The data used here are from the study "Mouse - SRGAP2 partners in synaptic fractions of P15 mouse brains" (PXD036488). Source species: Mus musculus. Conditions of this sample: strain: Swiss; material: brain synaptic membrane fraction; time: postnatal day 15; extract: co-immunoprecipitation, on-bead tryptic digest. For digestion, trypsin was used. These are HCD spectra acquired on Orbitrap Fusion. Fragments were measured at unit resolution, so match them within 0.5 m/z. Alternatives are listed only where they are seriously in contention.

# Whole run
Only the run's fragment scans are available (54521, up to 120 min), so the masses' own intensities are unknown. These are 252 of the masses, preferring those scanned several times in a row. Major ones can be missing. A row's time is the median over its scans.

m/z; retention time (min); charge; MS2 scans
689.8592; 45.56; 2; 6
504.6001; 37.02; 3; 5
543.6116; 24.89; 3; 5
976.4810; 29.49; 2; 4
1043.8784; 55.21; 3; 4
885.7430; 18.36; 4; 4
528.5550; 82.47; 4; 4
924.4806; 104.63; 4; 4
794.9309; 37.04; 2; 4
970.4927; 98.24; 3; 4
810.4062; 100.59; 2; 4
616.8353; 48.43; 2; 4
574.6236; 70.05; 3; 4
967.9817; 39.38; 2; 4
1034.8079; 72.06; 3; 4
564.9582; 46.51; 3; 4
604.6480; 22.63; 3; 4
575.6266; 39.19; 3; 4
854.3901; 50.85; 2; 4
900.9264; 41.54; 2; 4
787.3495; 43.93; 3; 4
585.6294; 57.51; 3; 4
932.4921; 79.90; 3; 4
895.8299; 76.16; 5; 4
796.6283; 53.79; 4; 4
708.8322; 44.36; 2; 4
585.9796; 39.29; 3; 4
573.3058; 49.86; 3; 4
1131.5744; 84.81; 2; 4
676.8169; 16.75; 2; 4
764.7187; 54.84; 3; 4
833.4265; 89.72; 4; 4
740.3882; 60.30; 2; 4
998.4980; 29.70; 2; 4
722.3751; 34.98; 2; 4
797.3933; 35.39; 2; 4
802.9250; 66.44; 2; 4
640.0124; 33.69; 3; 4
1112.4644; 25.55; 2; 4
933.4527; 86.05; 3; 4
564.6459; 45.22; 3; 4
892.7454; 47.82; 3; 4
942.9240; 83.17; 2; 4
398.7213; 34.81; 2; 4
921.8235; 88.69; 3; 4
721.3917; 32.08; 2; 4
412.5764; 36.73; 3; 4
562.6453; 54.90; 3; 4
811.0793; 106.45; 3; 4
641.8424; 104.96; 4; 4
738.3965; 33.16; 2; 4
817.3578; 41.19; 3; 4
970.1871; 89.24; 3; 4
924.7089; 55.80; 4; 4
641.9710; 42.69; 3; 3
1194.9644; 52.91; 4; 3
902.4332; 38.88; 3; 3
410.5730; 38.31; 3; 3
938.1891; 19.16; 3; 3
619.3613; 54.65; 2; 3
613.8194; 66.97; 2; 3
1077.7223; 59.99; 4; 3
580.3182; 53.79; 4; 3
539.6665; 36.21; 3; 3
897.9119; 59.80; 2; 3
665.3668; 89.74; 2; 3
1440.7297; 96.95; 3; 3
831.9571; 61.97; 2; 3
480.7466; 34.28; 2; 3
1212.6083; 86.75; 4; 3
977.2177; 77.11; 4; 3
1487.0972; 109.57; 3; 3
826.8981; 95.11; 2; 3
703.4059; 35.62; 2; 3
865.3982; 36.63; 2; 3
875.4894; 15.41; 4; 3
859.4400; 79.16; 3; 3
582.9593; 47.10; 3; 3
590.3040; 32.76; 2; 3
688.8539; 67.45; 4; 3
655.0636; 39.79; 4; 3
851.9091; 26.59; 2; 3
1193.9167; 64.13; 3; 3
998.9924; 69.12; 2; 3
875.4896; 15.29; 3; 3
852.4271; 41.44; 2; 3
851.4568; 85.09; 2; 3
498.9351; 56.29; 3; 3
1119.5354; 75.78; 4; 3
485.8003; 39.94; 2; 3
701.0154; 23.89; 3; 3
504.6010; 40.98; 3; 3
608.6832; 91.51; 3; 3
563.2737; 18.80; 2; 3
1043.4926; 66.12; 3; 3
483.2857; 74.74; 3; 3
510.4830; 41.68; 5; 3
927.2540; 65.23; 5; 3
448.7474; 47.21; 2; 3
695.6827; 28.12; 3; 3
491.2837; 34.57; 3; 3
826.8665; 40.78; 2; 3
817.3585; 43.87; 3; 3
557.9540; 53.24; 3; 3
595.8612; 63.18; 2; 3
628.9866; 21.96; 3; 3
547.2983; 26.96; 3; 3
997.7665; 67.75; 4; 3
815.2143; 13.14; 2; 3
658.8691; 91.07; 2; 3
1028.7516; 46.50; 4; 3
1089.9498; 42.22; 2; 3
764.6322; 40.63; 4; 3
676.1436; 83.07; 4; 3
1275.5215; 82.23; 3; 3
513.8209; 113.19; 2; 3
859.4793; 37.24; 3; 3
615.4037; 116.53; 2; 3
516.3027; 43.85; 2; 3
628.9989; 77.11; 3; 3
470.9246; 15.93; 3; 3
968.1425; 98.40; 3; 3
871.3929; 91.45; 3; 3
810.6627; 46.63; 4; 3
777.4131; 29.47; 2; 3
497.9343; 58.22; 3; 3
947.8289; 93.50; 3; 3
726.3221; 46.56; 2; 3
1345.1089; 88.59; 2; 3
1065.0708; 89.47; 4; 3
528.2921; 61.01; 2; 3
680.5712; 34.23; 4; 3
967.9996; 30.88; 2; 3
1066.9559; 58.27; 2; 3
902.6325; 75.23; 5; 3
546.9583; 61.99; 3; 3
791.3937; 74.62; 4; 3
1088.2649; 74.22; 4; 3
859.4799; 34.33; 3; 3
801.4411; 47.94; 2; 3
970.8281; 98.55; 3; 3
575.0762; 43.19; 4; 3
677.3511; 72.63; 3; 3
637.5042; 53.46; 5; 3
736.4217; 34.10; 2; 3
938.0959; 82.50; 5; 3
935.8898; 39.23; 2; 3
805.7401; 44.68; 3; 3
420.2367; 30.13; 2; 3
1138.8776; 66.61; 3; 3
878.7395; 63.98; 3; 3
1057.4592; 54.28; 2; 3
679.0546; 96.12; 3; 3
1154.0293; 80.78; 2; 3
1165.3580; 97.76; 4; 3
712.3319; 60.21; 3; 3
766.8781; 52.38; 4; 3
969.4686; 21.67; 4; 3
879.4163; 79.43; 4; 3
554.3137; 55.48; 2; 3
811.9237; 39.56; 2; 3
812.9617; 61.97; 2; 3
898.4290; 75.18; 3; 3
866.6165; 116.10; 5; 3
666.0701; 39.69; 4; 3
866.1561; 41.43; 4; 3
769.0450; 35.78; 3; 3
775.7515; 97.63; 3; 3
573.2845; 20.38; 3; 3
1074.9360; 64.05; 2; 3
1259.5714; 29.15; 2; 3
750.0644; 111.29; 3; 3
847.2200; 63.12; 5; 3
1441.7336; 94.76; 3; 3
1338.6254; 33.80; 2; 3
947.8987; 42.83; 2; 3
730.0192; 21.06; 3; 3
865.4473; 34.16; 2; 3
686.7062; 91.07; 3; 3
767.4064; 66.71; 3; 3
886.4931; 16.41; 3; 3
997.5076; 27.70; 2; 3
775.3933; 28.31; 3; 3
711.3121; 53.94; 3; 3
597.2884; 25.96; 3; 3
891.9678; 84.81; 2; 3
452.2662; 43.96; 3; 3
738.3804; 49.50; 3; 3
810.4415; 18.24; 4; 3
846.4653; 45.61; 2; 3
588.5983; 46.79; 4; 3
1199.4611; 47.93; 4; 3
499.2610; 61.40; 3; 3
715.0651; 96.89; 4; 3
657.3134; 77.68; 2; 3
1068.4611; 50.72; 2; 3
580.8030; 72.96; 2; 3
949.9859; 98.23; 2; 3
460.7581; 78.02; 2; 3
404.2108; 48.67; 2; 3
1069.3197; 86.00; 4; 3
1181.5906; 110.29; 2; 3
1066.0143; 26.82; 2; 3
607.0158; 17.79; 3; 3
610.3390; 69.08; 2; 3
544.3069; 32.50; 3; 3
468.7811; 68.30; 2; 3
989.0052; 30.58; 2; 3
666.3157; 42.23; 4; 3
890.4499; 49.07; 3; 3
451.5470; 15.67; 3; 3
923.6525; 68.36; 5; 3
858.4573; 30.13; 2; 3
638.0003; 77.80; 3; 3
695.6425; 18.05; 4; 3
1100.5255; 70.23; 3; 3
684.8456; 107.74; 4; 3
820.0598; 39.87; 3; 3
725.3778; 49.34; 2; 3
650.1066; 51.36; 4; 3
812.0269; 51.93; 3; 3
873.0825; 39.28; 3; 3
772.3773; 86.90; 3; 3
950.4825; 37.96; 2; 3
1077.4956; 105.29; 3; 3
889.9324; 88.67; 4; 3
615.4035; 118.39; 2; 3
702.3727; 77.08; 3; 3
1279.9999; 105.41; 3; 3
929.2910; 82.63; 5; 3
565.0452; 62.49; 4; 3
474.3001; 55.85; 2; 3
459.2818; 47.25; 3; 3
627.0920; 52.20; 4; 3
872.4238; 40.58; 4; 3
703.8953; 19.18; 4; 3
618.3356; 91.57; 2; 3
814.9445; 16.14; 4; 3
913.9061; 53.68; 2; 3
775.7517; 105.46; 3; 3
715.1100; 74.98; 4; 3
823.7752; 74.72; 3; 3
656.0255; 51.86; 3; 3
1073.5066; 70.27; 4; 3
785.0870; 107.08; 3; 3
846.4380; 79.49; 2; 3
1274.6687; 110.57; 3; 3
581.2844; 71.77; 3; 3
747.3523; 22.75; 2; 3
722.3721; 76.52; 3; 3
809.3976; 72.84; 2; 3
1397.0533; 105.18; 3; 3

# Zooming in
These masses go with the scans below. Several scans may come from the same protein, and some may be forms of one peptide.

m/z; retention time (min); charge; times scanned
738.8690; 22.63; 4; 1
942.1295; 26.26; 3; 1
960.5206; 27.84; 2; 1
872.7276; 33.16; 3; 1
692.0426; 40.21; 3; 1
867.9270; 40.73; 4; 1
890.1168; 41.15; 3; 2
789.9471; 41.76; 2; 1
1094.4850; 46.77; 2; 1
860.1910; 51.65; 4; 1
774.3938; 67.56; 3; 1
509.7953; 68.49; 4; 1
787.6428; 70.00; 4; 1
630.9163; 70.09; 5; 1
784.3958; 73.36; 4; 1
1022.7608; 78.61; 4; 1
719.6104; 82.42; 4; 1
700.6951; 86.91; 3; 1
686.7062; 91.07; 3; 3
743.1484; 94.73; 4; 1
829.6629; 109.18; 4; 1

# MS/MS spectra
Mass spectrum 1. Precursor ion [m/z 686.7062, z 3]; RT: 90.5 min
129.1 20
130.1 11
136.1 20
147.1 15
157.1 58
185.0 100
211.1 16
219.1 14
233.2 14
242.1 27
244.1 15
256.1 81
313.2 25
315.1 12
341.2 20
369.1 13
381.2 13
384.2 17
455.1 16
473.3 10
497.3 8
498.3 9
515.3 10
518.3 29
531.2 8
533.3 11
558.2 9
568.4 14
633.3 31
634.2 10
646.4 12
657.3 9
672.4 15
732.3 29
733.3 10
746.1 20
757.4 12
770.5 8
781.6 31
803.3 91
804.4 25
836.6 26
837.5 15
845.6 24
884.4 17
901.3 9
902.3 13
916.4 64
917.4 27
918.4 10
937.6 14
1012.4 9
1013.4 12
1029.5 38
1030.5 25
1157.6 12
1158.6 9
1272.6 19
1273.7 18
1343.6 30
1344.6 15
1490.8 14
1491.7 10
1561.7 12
Peak labels: y1 = 147.1, y3 = 381.2, y4 = 518.3, y5 = 633.3, y6 = 732.3, y7 = 803.3, y8 = 916.4, y10 = 1157.6, y11 = 1272.6, y12 = 1343.6, y12^2 = 672.4, y13 = 1490.8, y13^2 = 746.1, y14 = 1561.7, y14^2 = 781.6, y15^2 = 845.6, y16^2 = 902.3, y17^2 = 937.6, b2 = 185.0, b3 = 256.1, b4 = 369.1, b5 = 497.3, b6 = 568.4, y1-H2O = 129.1, b9-NH3 = 884.4, a2 = 157.1, a4 = 341.2, y9^2 or b10^2 = 515.3, b10-NH3 or y9-NH3 = 1012.4, b10 or y9 = 1029.5, immonium Y = 136.1, y5 M+1 = 634.2, y6 M+1 = 733.3, y7 M+1 = 804.4, y8 M+1 = 917.4, y10 M+1 = 1158.6, y11 M+1 = 1273.7, y12 M+1 = 1344.6, y13 M+1 = 1491.7
Peptide: IAALQAFADQLIAVDHYAK
Conf.: almost certain
From: Spectrin alpha chain, non-erythrocytic 1 (Sptan1, P16546)

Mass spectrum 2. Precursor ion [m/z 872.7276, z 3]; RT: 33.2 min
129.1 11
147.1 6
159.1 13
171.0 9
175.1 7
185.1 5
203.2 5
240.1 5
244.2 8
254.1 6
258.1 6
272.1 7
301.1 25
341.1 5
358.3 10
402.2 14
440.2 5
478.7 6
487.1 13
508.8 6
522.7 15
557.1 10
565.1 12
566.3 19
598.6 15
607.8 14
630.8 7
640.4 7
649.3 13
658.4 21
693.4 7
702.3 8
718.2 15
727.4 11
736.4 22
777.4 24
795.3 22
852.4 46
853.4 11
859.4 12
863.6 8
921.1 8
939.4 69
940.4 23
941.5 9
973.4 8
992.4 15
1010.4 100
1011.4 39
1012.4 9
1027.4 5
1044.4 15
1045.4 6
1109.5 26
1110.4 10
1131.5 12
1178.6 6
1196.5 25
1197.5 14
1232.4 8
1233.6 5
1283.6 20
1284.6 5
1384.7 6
Peak labels: y1 = 147.1, y2 = 244.2, y3 = 301.1, y4 = 402.2, y7 = 795.3, y8 = 852.4, y9 = 939.4, y10 = 1010.4, y11 = 1109.5, y12 = 1196.5, y12^2 = 598.6, y13 = 1283.6, y14 = 1384.7, b7 = 859.4, b8 = 973.4, b8^2 = 487.1, b9 = 1044.4, b9^2 = 522.7, b10 = 1131.5, b10^2 = 566.3, b11 = 1232.4, y1-H2O = 129.1, y7-H2O = 777.4, y10-H2O = 992.4, b9-NH3 = 1027.4, b12-H2O^2 = 658.4, immonium W = 159.1, y8 M+1 = 853.4, y9 M+1 = 940.4, y10 M+1 = 1011.4, b9 M+1 = 1045.4, y11 M+1 = 1110.4, y12 M+1 = 1197.5, b11 M+1 = 1233.6, y13 M+1 = 1284.6
Peptide: NGEKDWENASTTSSVASGTEYTGPK
Conf.: almost certain
From: Calmodulin-regulated spectrin-associated protein 2 (Camsap2, Q8C1B1)

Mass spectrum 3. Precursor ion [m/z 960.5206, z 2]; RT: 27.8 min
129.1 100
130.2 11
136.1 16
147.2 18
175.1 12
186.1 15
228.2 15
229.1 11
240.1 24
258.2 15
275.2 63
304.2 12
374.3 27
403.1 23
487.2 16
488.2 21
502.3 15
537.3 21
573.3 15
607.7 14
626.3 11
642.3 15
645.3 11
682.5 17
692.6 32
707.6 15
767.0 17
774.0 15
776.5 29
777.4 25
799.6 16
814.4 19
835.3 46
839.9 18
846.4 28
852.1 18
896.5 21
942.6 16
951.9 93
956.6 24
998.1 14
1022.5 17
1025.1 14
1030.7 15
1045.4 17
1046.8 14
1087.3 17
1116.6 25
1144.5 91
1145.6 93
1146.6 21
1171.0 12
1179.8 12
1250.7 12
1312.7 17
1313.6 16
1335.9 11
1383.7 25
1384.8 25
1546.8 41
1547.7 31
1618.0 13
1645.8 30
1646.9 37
Peak labels: y1 = 147.2, y2 = 275.2, y3 = 374.3, y4 = 537.3, y7 = 776.5, y9 = 1022.5, y12^2 = 682.5, y15^2 = 846.4, b2 = 229.1, b9 = 1045.4, b10 = 1144.5, b12 = 1312.7, b13 = 1383.7, b13^2 = 692.6, b14 = 1546.8, b14^2 = 774.0, b15 = 1645.8, y1-H2O = 129.1, y2-NH3 = 258.2, a10 = 1116.6, precursor-H2O^2 = 951.9, immonium Y = 136.1, b12 M+1 = 1313.6, b13 M+1 = 1384.8, b14 M+1 = 1547.7, b15 M+1 = 1646.9
Peptide: VEVNDRQGFVPAAYVKK
Conf.: almost certain
From: Spectrin alpha chain, non-erythrocytic 1 (Sptan1, P16546)

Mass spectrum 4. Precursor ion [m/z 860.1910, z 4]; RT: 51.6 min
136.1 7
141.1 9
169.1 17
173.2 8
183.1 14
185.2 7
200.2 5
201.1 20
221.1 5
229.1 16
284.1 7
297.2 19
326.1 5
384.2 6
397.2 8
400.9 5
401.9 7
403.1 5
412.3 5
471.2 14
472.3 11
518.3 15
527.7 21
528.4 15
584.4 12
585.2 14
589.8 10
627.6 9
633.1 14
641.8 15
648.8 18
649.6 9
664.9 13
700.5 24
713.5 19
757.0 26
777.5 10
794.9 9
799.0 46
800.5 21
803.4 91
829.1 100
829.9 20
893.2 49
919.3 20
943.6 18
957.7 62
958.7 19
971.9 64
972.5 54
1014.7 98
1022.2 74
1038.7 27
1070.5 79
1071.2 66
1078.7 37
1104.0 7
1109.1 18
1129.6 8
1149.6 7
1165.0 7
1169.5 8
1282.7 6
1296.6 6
Peak labels: y4 = 518.3, y11^2 = 664.9, y12^2 = 700.5, y14^2 = 800.5, y15^2 = 829.1, y16^2 = 893.2, y17^2 = 957.7, y18^2 = 1022.2, y19^2 = 1078.7, y24^3 = 919.3, y26^3 = 971.9, y27^3 = 1014.7, y30^3 = 1109.1, b2 = 229.1, b3 = 326.1, b4 = 397.2, b10^2 = 528.4, b11 = 1169.5, b11^2 = 585.2, b12^2 = 641.8, a2 = 201.1, a6 = 584.4, y13^2 or y20^3 = 757.0
Peptide: LDPAQSASRENLLEEQGSIALRQGQIDNQTR
Conf.: almost certain
From: Spectrin alpha chain, non-erythrocytic 1 (Sptan1, P16546)

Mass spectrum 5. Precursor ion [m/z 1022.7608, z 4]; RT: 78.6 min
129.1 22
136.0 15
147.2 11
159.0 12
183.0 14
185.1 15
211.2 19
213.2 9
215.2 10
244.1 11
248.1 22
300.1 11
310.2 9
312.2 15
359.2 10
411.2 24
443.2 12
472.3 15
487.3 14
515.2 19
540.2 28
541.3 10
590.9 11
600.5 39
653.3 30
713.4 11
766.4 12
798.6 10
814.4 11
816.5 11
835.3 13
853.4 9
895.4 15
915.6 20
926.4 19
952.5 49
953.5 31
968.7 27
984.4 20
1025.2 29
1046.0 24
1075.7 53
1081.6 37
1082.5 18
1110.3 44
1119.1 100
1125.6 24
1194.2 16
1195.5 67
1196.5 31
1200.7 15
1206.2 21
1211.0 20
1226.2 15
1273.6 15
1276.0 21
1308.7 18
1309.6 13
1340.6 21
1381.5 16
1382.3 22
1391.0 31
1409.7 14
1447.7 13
Peak labels: y1 = 147.2, y2 = 248.1, y3 = 411.2, y4 = 540.2, y5 = 653.3, y6 = 766.4, y7 = 895.4, y8 = 952.5, y9 = 1081.6, y10 = 1195.5, y11 = 1308.7, y12 = 1409.7, y16^2 = 926.4, b2 = 300.1, b4 = 515.2, b6 = 713.4, b7 = 814.4, b10 = 1125.6, b16^2 = 968.7, b17^2 = 1025.2, b18^2 = 1075.7, b19^2 = 1119.1, b21^2 = 1211.0, b22^2 = 1276.0, b23^2 = 1340.6, b24^2 = 1391.0, b25^2 = 1447.7, y1-H2O = 129.1, b19-H2O^2 = 1110.3, immonium Y = 136.0, immonium W = 159.0, y4 M+1 = 541.3, y8 M+1 = 953.5, y9 M+1 = 1082.5, y10 M+1 = 1196.5, y11 M+1 = 1309.6
Peptide: WLKSPTTPVDPERQWNLTSPSEETLNEGEILEYTK
Conf.: almost certain
From: Calmodulin-regulated spectrin-associated protein 2 (Camsap2, Q8C1B1)

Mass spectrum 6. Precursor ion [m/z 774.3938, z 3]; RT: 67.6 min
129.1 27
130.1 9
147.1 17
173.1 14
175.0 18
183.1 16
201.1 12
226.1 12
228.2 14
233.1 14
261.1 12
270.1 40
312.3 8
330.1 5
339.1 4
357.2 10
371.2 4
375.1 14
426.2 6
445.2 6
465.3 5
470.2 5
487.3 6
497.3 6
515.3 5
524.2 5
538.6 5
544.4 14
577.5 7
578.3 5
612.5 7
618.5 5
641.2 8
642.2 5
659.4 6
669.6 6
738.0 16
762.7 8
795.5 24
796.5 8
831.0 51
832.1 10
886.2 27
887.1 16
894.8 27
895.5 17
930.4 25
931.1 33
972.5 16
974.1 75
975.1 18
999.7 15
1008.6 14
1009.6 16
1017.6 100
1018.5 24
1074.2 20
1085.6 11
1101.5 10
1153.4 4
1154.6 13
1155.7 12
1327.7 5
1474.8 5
Peak labels: y1 = 147.1, y4 = 544.4, y5 = 659.4, y5^2 = 330.1, y8 = 972.5, y9 = 1085.6, y11 = 1327.7, y12 = 1474.8, y12^2 = 738.0, y13^2 = 795.5, y14^2 = 831.0, y15^2 = 894.8, y16^2 = 930.4, y17^2 = 974.1, y18^2 = 1017.6, y19^2 = 1074.2, b2 = 175.0, b4 = 375.1, y1-H2O = 129.1, y3-NH3 = 371.2, y5-H2O = 641.2, y18-H2O^2 = 1008.6, b3-H2O = 270.1, b4-H2O = 357.2, b6-H2O = 515.3
Peptide: SSLSSAQADFNQLAELDRQIK
Conf.: almost certain
From: Spectrin alpha chain, non-erythrocytic 1 (Sptan1, P16546)

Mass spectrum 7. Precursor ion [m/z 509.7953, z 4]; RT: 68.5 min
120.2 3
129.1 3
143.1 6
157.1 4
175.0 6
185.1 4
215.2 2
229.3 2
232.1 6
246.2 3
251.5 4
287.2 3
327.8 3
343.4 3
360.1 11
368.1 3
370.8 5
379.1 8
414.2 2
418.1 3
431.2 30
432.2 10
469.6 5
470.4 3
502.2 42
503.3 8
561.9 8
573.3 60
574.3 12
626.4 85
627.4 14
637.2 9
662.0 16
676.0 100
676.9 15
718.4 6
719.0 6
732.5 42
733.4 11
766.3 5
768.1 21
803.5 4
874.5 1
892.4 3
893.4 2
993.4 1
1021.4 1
Peak labels: y5 = 503.3, y14^2 = 732.5, y15^2 = 768.1, y16^2 = 803.5, b3 = 360.1, b4 = 431.2, b5 = 502.2, b6 = 573.3, y1-H2O = 129.1, b9-NH3 = 892.4, a2 = 185.1, b4 M+1 = 432.2, b6 M+1 = 574.3, b9-NH3 M+1 = 893.4
Peptide: IVM[+15.9949]AAAAKHLTPVTLELGGK
Conf.: highly likely
From: Aldehyde dehydrogenase, dimeric NADP-preferring (Aldh3a1, P47739)

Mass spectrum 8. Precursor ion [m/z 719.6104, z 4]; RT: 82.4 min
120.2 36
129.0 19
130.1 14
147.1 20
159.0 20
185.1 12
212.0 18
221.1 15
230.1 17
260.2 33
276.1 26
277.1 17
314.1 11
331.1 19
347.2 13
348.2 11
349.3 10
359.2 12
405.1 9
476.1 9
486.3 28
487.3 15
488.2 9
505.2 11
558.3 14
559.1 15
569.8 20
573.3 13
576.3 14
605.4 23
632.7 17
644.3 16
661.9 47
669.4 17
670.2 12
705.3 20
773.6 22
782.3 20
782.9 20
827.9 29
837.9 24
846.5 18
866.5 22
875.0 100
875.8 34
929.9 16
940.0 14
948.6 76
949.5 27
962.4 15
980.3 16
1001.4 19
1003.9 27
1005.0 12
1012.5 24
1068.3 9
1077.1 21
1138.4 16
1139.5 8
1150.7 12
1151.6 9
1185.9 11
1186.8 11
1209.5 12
Peak labels: y1 = 147.1, y2 = 260.2, y4 = 486.3, y5 = 573.3, y6 = 644.3, y9 = 1001.4, y10 = 1138.4, y10^2 = 569.8, y11 = 1209.5, y11^2 = 605.4, y12^2 = 661.9, y14^2 = 782.3, y15^2 = 846.5, y16^2 = 875.0, y17^2 = 948.6, y18^2 = 1012.5, y19^2 = 1077.1, y20^2 = 1150.7, b2 = 129.0, b3 = 230.1, b5 = 505.2, b6 = 576.3, b3-H2O = 212.0, b4-H2O = 359.2, b7-H2O = 705.3, b9-H2O = 962.4, immonium F = 120.2, y10 M+1 = 1139.5
Peptide: AGTFQAFEQFGQQLLAHGHYASPEIK
Conf.: almost certain
From: Spectrin alpha chain, non-erythrocytic 1 (Sptan1, P16546)

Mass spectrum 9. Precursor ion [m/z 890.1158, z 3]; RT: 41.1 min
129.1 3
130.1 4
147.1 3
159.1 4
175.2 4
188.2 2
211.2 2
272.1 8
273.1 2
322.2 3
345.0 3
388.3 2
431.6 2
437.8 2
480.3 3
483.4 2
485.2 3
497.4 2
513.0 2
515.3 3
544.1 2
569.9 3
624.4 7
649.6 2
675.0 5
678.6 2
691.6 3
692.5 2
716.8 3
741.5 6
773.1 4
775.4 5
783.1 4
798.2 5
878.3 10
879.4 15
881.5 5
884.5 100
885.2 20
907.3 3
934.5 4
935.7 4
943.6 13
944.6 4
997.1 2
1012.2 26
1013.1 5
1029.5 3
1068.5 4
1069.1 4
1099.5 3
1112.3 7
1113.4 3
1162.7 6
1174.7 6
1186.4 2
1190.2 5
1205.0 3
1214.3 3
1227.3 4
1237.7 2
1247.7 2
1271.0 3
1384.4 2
Peak labels: y1 = 175.2, y6 = 624.4, y11^2 = 569.9, y16^2 = 879.4, y17^2 = 943.6, y18^2 = 1012.2, y20^2 = 1112.3, y21^2 = 1162.7, y22^2 = 1227.3, b3 = 345.0, b23^2 = 1247.7, b5-H2O = 515.3, a2 = 188.2, precursor-H2O^3 = 884.5
Peptide: QSETSIHQYLVDESAISRPPPSAR
Conf.: almost certain
From: STE20-related kinase adapter protein beta (Stradb, Q8K4T3)

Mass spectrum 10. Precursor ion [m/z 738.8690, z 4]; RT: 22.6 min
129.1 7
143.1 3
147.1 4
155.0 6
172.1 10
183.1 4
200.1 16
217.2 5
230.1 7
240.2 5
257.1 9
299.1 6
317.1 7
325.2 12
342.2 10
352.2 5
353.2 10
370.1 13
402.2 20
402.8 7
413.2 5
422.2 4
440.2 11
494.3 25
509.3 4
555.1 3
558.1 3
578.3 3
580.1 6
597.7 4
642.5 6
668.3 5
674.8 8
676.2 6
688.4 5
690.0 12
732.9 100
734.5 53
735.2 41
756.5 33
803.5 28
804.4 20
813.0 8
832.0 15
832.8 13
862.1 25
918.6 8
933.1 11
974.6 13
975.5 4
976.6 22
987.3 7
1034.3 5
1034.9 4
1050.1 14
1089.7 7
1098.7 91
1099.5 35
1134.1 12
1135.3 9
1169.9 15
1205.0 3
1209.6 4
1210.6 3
Peak labels: y1 = 147.1, y5 = 578.3, y7 = 803.5, y7^2 = 402.2, y9 = 987.3, y9^2 = 494.3, y15^2 = 832.0, y17^2 = 933.1, y18^2 = 976.6, y19^2 = 1050.1, y20^2 = 1098.7, y20^3 = 732.9, y21^2 = 1134.1, y21^3 = 756.5, y22^2 = 1169.9, y23^2 = 1205.0, y25^3 = 862.1, y27^3 = 918.6, b2 = 200.1, b3 = 257.1, b4 = 370.1, y20-H2O^2 = 1089.7, b2-NH3 = 183.1, b3-NH3 = 240.2, b4-H2O = 352.2, b4-NH3 = 353.2, b5-NH3 = 440.2, b8-H2O = 668.3, b20-H2O^2 = 974.6, a2 = 172.1, a4 = 342.2, precursor-H2O^4 = 734.5
Peptide: QAGLSSAAAPFSSDSPRPTHPSPQSSTRK
Conf.: almost certain
From: Calmodulin-regulated spectrin-associated protein 2 (Camsap2, Q8C1B1)

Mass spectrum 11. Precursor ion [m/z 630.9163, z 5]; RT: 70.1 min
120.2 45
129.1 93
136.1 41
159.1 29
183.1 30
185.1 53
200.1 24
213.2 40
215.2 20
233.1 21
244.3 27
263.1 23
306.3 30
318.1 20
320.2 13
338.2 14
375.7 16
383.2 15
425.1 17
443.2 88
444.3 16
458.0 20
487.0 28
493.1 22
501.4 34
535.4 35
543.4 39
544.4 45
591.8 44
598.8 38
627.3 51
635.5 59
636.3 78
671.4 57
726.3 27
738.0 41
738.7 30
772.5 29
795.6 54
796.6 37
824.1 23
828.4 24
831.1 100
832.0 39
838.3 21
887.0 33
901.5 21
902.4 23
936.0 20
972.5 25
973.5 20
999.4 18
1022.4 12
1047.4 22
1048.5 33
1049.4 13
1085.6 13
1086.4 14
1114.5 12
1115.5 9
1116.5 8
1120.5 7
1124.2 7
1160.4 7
Peak labels: y4 = 544.4, y6 = 772.5, y7 = 901.5, y8 = 972.5, y8^2 = 487.0, y9 = 1085.6, y9^2 = 543.4, y12^2 = 738.0, y13^2 = 795.6, y14^2 = 831.1, b3 = 338.2, b5^2 = 263.1, b6 = 671.4, b8^2 = 458.0, b9^2 = 501.4, b10 = 1114.5, b20^3 = 726.3, b21^2 = 1124.2, y1-H2O = 129.1, b2-H2O = 183.1, b3-H2O = 320.2, b16-H2O^2 = 828.4, a4 = 425.1, immonium F = 120.2, b10 M+1 = 1115.5
Peptide: EAHDAFRSSLSSAQADFNQLAELDRQIK at M+3
Conf.: almost certain
From: Spectrin alpha chain, non-erythrocytic 1 (Sptan1, P16546)

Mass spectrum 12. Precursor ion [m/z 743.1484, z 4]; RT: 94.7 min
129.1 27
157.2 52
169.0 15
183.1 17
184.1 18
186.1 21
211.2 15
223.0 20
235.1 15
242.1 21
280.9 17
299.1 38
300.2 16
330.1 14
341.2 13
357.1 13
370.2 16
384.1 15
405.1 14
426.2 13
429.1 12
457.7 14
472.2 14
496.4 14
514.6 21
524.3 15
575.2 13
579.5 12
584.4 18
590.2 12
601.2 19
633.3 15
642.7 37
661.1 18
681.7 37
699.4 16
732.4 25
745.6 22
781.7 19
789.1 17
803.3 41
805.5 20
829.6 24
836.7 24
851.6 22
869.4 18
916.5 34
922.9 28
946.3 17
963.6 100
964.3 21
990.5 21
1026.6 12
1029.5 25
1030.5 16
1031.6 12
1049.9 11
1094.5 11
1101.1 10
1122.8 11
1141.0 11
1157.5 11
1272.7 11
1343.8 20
Against scan 1, the neutral mass is about 911.47 Da heavier. The peaks in common include scan 1's y5, y6, y7, y8, y10, y11, y12 and y14^2.
Peak labels: y5 = 633.3, y6 = 732.4, y7 = 803.3, y8 = 916.5, y10 = 1157.5, y10^2 = 579.5, y11 = 1272.7, y12 = 1343.8, y14^2 = 781.7, b3 = 299.1, b11^2 = 584.4, y1-H2O = 129.1, a2 = 157.2, a4 = 370.2, y9 or y19^2 = 1029.5
Peptide: AINVQEEKIAALQAFADQLIAVDHYAK
Conf.: highly likely
From: Spectrin alpha chain, non-erythrocytic 1 (Sptan1, P16546)

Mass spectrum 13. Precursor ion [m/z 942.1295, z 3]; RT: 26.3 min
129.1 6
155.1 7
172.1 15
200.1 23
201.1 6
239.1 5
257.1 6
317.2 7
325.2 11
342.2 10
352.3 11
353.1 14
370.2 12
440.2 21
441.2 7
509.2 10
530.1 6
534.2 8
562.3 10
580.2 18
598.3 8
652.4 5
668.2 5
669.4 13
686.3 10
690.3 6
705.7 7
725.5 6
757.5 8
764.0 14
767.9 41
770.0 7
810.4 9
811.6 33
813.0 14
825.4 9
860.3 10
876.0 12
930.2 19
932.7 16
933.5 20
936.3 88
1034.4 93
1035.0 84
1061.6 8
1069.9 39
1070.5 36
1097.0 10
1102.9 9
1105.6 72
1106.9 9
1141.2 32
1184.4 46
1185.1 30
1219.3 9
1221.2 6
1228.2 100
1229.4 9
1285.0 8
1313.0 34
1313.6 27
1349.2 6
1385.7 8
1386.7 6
Relative to scan 10, this peptide measures about 128.08 Da lighter. The peaks in common include scan 10's b2, b3 and b4. Moved by the same mass, divided by the ion's charge: scan 10's y15^2 to 767.9 (y14^2 here), y20^2 to 1034.4 (y19^2 here), y20^3 to 690.3 (y19^3 here), y21^2 to 1069.9 (y20^2 here), y22^2 to 1105.6 (y21^2 here).
Peak labels: y14^2 = 767.9, y15^2 = 825.4, y19^2 = 1034.4, y19^3 = 690.3, y20^2 = 1069.9, y21^2 = 1105.6, y22^2 = 1141.2, y23^2 = 1184.4, y24^2 = 1228.2, y25^2 = 1285.0, y26^2 = 1313.0, y26^3 = 876.0, b2 = 200.1, b3 = 257.1, b3^2 = 129.1, b4 = 370.2, b8 = 686.3, b9 = 757.5, y24-H2O^2 = 1219.3, b3-H2O = 239.1, b4-H2O = 352.3, b4-NH3 = 353.1, b5-NH3 = 440.2, b8-H2O = 668.2, b8-NH3 = 669.4, a2 = 172.1, a4 = 342.2, precursor-H2O^3 = 936.3, b5-NH3 M+1 = 441.2
Peptide: QAGLSSAAAPFSSDSPRPTHPSPQSSTR
Conf.: highly likely
From: Calmodulin-regulated spectrin-associated protein 2 (Camsap2, Q8C1B1)

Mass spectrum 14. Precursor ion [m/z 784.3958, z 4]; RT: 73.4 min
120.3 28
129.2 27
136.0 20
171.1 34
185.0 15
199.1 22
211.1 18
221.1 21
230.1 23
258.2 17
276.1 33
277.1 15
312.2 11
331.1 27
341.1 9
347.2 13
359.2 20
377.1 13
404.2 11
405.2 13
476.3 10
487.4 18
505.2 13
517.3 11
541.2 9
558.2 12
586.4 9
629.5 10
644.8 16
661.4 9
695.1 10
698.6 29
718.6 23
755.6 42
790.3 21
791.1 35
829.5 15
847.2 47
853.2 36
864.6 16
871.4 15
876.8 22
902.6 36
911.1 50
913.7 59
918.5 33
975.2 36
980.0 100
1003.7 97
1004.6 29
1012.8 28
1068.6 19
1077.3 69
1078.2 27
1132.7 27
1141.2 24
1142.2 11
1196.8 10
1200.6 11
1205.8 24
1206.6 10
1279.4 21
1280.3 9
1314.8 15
Peak labels: y2 = 276.1, y3 = 404.2, y4 = 517.3, y12^2 = 698.6, y14^2 = 790.3, y15^2 = 847.2, y16^2 = 911.1, y17^2 = 975.2, y18^2 = 1003.7, y19^2 = 1077.3, y19^3 = 718.6, y20^2 = 1141.2, y21^2 = 1205.8, y22^2 = 1279.4, y22^3 = 853.2, y23^2 = 1314.8, b3 = 230.1, b4 = 377.1, b5 = 505.2, y2-H2O = 258.2, b4-H2O = 359.2, b6-H2O = 558.2, b2 or y1-H2O = 129.2, immonium F = 120.3, immonium Y = 136.0
Peptide: AGTFQAFEQFGQQLLAHGHYASPEIKEK at M+2
Conf.: almost certain
From: Spectrin alpha chain, non-erythrocytic 1 (Sptan1, P16546)

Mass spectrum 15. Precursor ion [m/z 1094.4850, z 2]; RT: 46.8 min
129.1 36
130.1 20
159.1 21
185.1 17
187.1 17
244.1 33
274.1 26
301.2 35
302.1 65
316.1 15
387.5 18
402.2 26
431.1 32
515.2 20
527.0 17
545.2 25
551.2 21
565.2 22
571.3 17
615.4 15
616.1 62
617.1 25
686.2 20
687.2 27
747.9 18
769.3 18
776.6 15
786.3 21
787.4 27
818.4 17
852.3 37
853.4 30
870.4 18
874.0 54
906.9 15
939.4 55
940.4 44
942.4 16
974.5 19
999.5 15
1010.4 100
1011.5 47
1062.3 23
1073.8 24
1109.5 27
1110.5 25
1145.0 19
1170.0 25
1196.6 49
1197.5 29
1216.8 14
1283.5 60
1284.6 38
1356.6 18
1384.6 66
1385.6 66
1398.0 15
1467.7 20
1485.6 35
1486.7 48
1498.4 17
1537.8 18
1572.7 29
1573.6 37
Relative to scan 2, the neutral mass is about 428.21 Da lighter. Recurring here: that scan's y4, y8, y9, y10, y11, y12, y13 and y14. Moved by the same mass: that scan's b7 to 431.1 (b3 here), b8 to 545.2 (b4 here), b9 to 616.1 (b5 here).
Peak labels: y2 = 244.1, y3 = 301.2, y4 = 402.2, y5 = 565.2, y8 = 852.3, y9 = 939.4, y10 = 1010.4, y11 = 1109.5, y12 = 1196.6, y13 = 1283.5, y14 = 1384.6, y15 = 1485.6, y16 = 1572.7, b2 = 302.1, b3 = 431.1, b4 = 545.2, b5 = 616.1, y1-H2O = 129.1, y15-H2O = 1467.7, y18-H2O^2 = 870.4, b6-NH3 = 686.2, b7-H2O = 786.3, b10-NH3 = 1062.3, a2 = 274.1, immonium W = 159.1, b5 M+1 = 617.1, y10 M+1 = 1011.5, y12 M+1 = 1197.5, y13 M+1 = 1284.6, y14 M+1 = 1385.6
Peptide: DWENASTTSSVASGTEYTGPK
Conf.: almost certain
From: Calmodulin-regulated spectrin-associated protein 2 (Camsap2, Q8C1B1)

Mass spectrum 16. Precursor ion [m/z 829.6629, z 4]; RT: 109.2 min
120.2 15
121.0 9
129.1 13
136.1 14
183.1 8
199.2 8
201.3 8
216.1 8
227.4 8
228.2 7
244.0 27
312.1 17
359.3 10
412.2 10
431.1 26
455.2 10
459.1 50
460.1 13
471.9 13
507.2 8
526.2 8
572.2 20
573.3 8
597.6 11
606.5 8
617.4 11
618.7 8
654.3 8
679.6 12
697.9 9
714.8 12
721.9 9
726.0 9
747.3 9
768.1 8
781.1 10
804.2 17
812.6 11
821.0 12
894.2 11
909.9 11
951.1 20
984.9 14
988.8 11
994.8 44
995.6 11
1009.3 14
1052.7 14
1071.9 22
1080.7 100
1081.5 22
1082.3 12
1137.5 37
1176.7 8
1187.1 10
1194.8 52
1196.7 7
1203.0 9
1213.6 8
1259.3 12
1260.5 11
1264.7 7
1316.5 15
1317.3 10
Peak labels: y6 = 804.2, y11^2 = 679.6, y16^2 = 951.1, y17^2 = 994.8, y19^2 = 1080.7, y20^2 = 1137.5, y21^2 = 1194.8, y22^2 = 1259.3, b3 = 312.1, b4 = 459.1, b5 = 572.2, b11 = 1213.6, y1-H2O = 129.1, b11-NH3 = 1196.7, a4 = 431.1, immonium F = 120.2, b4 M+1 = 460.1, b5 M+1 = 573.3
Peptide: [-17.0265]-QEAFLLNEDLGDSLDSVEALLKKHEDFEK
Conf.: almost certain
From: Spectrin alpha chain, non-erythrocytic 1 (Sptan1, P16546)

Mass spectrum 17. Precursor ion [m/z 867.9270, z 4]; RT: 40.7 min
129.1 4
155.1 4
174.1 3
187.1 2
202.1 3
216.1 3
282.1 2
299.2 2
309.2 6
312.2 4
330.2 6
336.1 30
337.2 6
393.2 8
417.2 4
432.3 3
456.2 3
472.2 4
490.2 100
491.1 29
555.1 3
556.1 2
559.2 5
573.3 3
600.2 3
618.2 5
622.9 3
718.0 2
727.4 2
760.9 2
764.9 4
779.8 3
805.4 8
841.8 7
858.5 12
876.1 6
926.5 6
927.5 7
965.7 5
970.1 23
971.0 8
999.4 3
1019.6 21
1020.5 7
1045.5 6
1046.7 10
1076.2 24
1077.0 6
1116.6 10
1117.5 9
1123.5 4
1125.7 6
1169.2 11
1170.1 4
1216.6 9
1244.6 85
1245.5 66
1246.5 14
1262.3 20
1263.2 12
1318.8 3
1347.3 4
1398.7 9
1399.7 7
Peak labels: y4 = 432.3, y6^2 = 336.1, y16^2 = 876.1, y17^2 = 926.5, y18^2 = 970.1, y19^2 = 1019.6, y20^2 = 1076.2, y21^2 = 1125.7, y22^2 = 1169.2, y24^2 = 1262.3, y25^2 = 1318.8, y26^2 = 1347.3, b2 = 202.1, b3 = 330.2, b4 = 417.2, b6 = 573.3, y1-H2O = 129.1, y10-H2O = 1123.5, y21-H2O^2 = 1116.6, b3-H2O = 312.2, b5-H2O = 456.2, a2 = 174.1
Peptide: NSQSGVDSGIGESVLVSTGTHTVNSDRLHTPSTK at M+1
Conf.: about even
From: STE20-related kinase adapter protein beta (Stradb, Q8K4T3), if the peptide is right

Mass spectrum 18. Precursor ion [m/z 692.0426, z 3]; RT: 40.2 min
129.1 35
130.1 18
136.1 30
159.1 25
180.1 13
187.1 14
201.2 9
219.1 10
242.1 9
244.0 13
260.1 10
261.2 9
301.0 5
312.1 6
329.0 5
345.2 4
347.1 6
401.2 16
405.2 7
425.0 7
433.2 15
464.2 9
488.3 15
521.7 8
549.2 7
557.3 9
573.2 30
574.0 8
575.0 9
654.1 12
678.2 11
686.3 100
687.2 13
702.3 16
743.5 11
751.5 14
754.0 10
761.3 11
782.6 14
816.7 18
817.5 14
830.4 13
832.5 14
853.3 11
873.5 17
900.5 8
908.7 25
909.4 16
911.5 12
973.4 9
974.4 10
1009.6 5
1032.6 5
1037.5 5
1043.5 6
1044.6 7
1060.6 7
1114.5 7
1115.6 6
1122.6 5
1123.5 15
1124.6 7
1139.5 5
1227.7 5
Peak labels: y3 = 345.2, y5 = 573.2, y6 = 702.3, y7 = 830.4, y11^2 = 654.1, y12^3 = 488.3, y15^2 = 873.5, y17^2 = 973.4, b3 = 329.0, b9 = 1060.6, b13^2 = 751.5, b3-NH3 = 312.1, b4-NH3 = 425.0, b9-NH3 = 1043.5, b9-H2O^2 = 521.7, b10-NH3 = 1114.5, b10-H2O^2 = 557.3, a3 = 301.0, precursor-H2O^3 = 686.3, immonium Y = 136.1, y5 M+1 = 574.0, b10-NH3 M+1 = 1115.6
Peptide: QEALVARYEALKEPMVAR
Conf.: almost certain
From: Spectrin alpha chain, non-erythrocytic 1 (Sptan1, P16546)

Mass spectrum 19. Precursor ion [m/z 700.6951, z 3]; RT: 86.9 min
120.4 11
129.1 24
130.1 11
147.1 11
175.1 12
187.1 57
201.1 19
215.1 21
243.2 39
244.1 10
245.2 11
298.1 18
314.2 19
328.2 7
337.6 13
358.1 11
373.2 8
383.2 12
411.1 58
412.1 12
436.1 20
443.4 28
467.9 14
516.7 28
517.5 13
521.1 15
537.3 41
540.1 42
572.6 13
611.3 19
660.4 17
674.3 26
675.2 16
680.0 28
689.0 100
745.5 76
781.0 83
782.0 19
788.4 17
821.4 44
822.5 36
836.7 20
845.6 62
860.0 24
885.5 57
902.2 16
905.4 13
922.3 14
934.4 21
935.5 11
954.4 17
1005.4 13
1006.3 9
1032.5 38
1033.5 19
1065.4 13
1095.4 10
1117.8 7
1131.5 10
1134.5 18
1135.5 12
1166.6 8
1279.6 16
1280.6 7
Peak labels: y1 = 175.1, y3 = 436.1, y4 = 537.3, y5 = 674.3, y5^2 = 337.6, y6 = 821.4, y7 = 934.4, y7^2 = 467.9, y8 = 1005.4, y9 = 1134.5, y11^2 = 660.4, y12^2 = 689.0, y13^2 = 745.5, y14^2 = 781.0, y14^3 = 521.1, y15^2 = 845.6, y16^2 = 902.2, b2 = 298.1, b3 = 411.1, b4 = 540.1, b5 = 611.3, b10 = 1095.4, b11 = 1166.6, b12 = 1279.6, b17-H2O^2 = 954.4, a3 = 383.2, b3 M+1 = 412.1, y7 M+1 = 935.5, y8 M+1 = 1006.3, y9 M+1 = 1135.5, b12 M+1 = 1280.6
Peptide: [-17.0265]-QWLEALGGKEALFHTFNR
Conf.: almost certain
From: Rho GTPase-activating protein 10 (Arhgap10, Q6Y5D8)

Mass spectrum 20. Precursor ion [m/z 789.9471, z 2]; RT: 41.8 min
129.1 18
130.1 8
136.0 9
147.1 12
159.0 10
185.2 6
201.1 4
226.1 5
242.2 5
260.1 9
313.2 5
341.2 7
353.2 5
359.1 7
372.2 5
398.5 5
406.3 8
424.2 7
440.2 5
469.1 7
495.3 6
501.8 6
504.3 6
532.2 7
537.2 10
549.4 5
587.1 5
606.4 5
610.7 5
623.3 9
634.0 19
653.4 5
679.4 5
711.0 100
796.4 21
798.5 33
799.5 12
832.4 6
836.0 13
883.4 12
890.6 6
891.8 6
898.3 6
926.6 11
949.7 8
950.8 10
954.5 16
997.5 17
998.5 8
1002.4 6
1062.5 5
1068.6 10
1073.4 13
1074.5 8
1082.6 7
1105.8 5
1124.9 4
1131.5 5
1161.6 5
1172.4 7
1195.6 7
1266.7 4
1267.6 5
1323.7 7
Peak labels: y1 = 147.1, y2 = 260.1, y3 = 359.1, y7 = 798.5, y8 = 926.6, y9 = 997.5, y10 = 1068.6, y12 = 1266.7, y12^2 = 634.0, y13 = 1323.7, y14^2 = 711.0, b2 = 159.0, b4 = 313.2, b8 = 653.4, y1-H2O = 129.1, y2-H2O = 242.2, y3-H2O = 341.2, y7 M+1 = 799.5, y9 M+1 = 998.5
Peptide: ASPGPTAAQPTQLVLK
Conf.: almost certain
From: OTU domain-containing protein 7A (Otud7a, Q8R554)

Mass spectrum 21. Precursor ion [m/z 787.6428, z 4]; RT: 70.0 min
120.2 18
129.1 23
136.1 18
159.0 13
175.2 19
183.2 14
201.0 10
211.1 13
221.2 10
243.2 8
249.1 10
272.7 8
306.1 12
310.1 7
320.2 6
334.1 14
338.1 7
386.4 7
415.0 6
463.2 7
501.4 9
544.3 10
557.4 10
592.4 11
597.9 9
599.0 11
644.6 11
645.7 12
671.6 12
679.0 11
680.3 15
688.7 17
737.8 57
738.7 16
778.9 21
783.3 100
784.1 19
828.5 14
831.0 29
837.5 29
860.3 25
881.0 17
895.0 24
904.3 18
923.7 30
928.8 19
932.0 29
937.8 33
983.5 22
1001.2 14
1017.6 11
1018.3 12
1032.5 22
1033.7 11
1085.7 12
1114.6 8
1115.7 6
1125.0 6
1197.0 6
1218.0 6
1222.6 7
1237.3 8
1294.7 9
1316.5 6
Against scan 6, the neutral mass is about 826.38 Da heavier. Shared peaks include scan 6's y4, y9, y12^2, y14^2, y15^2 and y18^2.
Peak labels: y4 = 544.3, y4^2 = 272.7, y9 = 1085.7, y12^2 = 737.8, y14^2 = 831.0, y15^2 = 895.0, y18^2 = 1017.6, y18^3 = 679.0, y25^3 = 937.8, b2 = 201.0, b3 = 338.1, b9^2 = 501.4, b10 = 1114.6, b13^2 = 680.3, b16^2 = 837.5, b18^3 = 645.7, b19^3 = 688.7, y1-H2O = 129.1, y2-NH3 = 243.2, b2-H2O = 183.2, b3-H2O = 320.2, b16-H2O^2 = 828.5, a3 = 310.1, b9-H2O or y26^3 = 983.5, precursor-H2O^4 = 783.3, immonium F = 120.2, b10 M+1 = 1115.7
Peptide: EAHDAFRSSLSSAQADFNQLAELDRQIK
Conf.: highly likely
From: Spectrin alpha chain, non-erythrocytic 1 (Sptan1, P16546)

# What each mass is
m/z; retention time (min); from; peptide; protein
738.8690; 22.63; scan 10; QAGLSSAAAPFSSDSPRPTHPSPQSSTRK; Camsap2
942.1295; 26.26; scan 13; QAGLSSAAAPFSSDSPRPTHPSPQSSTR; Camsap2
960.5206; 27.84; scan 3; VEVNDRQGFVPAAYVKK; Sptan1
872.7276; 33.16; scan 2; NGEKDWENASTTSSVASGTEYTGPK; Camsap2
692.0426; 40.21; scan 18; QEALVARYEALKEPMVAR; Sptan1
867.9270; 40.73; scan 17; NSQSGVDSGIGESVLVSTGTHTVNSDRLHTPSTK at M+1 (only a guess); Stradb, if the peptide is right
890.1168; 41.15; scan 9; QSETSIHQYLVDESAISRPPPSAR; Stradb
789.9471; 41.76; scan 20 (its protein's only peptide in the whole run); ASPGPTAAQPTQLVLK; Otud7a (rests on one peptide)
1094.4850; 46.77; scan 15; DWENASTTSSVASGTEYTGPK; Camsap2
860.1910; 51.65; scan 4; LDPAQSASRENLLEEQGSIALRQGQIDNQTR; Sptan1
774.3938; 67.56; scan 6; SSLSSAQADFNQLAELDRQIK; Sptan1
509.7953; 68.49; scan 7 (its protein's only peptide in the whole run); IVM[+15.9949]AAAAKHLTPVTLELGGK; Aldh3a1 (rests on one peptide)
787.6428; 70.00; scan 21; EAHDAFRSSLSSAQADFNQLAELDRQIK; Sptan1
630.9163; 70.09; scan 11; EAHDAFRSSLSSAQADFNQLAELDRQIK at M+3; Sptan1
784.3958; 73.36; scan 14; AGTFQAFEQFGQQLLAHGHYASPEIKEK at M+2; Sptan1
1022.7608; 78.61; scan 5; WLKSPTTPVDPERQWNLTSPSEETLNEGEILEYTK; Camsap2
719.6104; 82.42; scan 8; AGTFQAFEQFGQQLLAHGHYASPEIK; Sptan1
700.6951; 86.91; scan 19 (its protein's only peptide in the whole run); [-17.0265]-QWLEALGGKEALFHTFNR; Arhgap10 (rests on one peptide)
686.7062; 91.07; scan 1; IAALQAFADQLIAVDHYAK; Sptan1
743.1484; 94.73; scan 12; AINVQEEKIAALQAFADQLIAVDHYAK; Sptan1
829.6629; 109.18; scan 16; [-17.0265]-QEAFLLNEDLGDSLDSVEALLKKHEDFEK; Sptan1

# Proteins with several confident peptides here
- Scans 1, 3, 4, 6, 8, 11, 12, 14, 16, 18 and 21: 10 peptides of Spectrin alpha chain, non-erythrocytic 1 (Sptan1, P16546). These scans cover residues 486-514, 759-776, 1007-1054, 1392-1419, 1493-1519 and 2131-2158 of its 2472 residues.
- Scans 2, 5, 10, 13 and 15: 5 peptides of Calmodulin-regulated spectrin-associated protein 2 (Camsap2, Q8C1B1). These scans cover residues 833-867, 922-950 and 1299-1323 of its 1461 residues.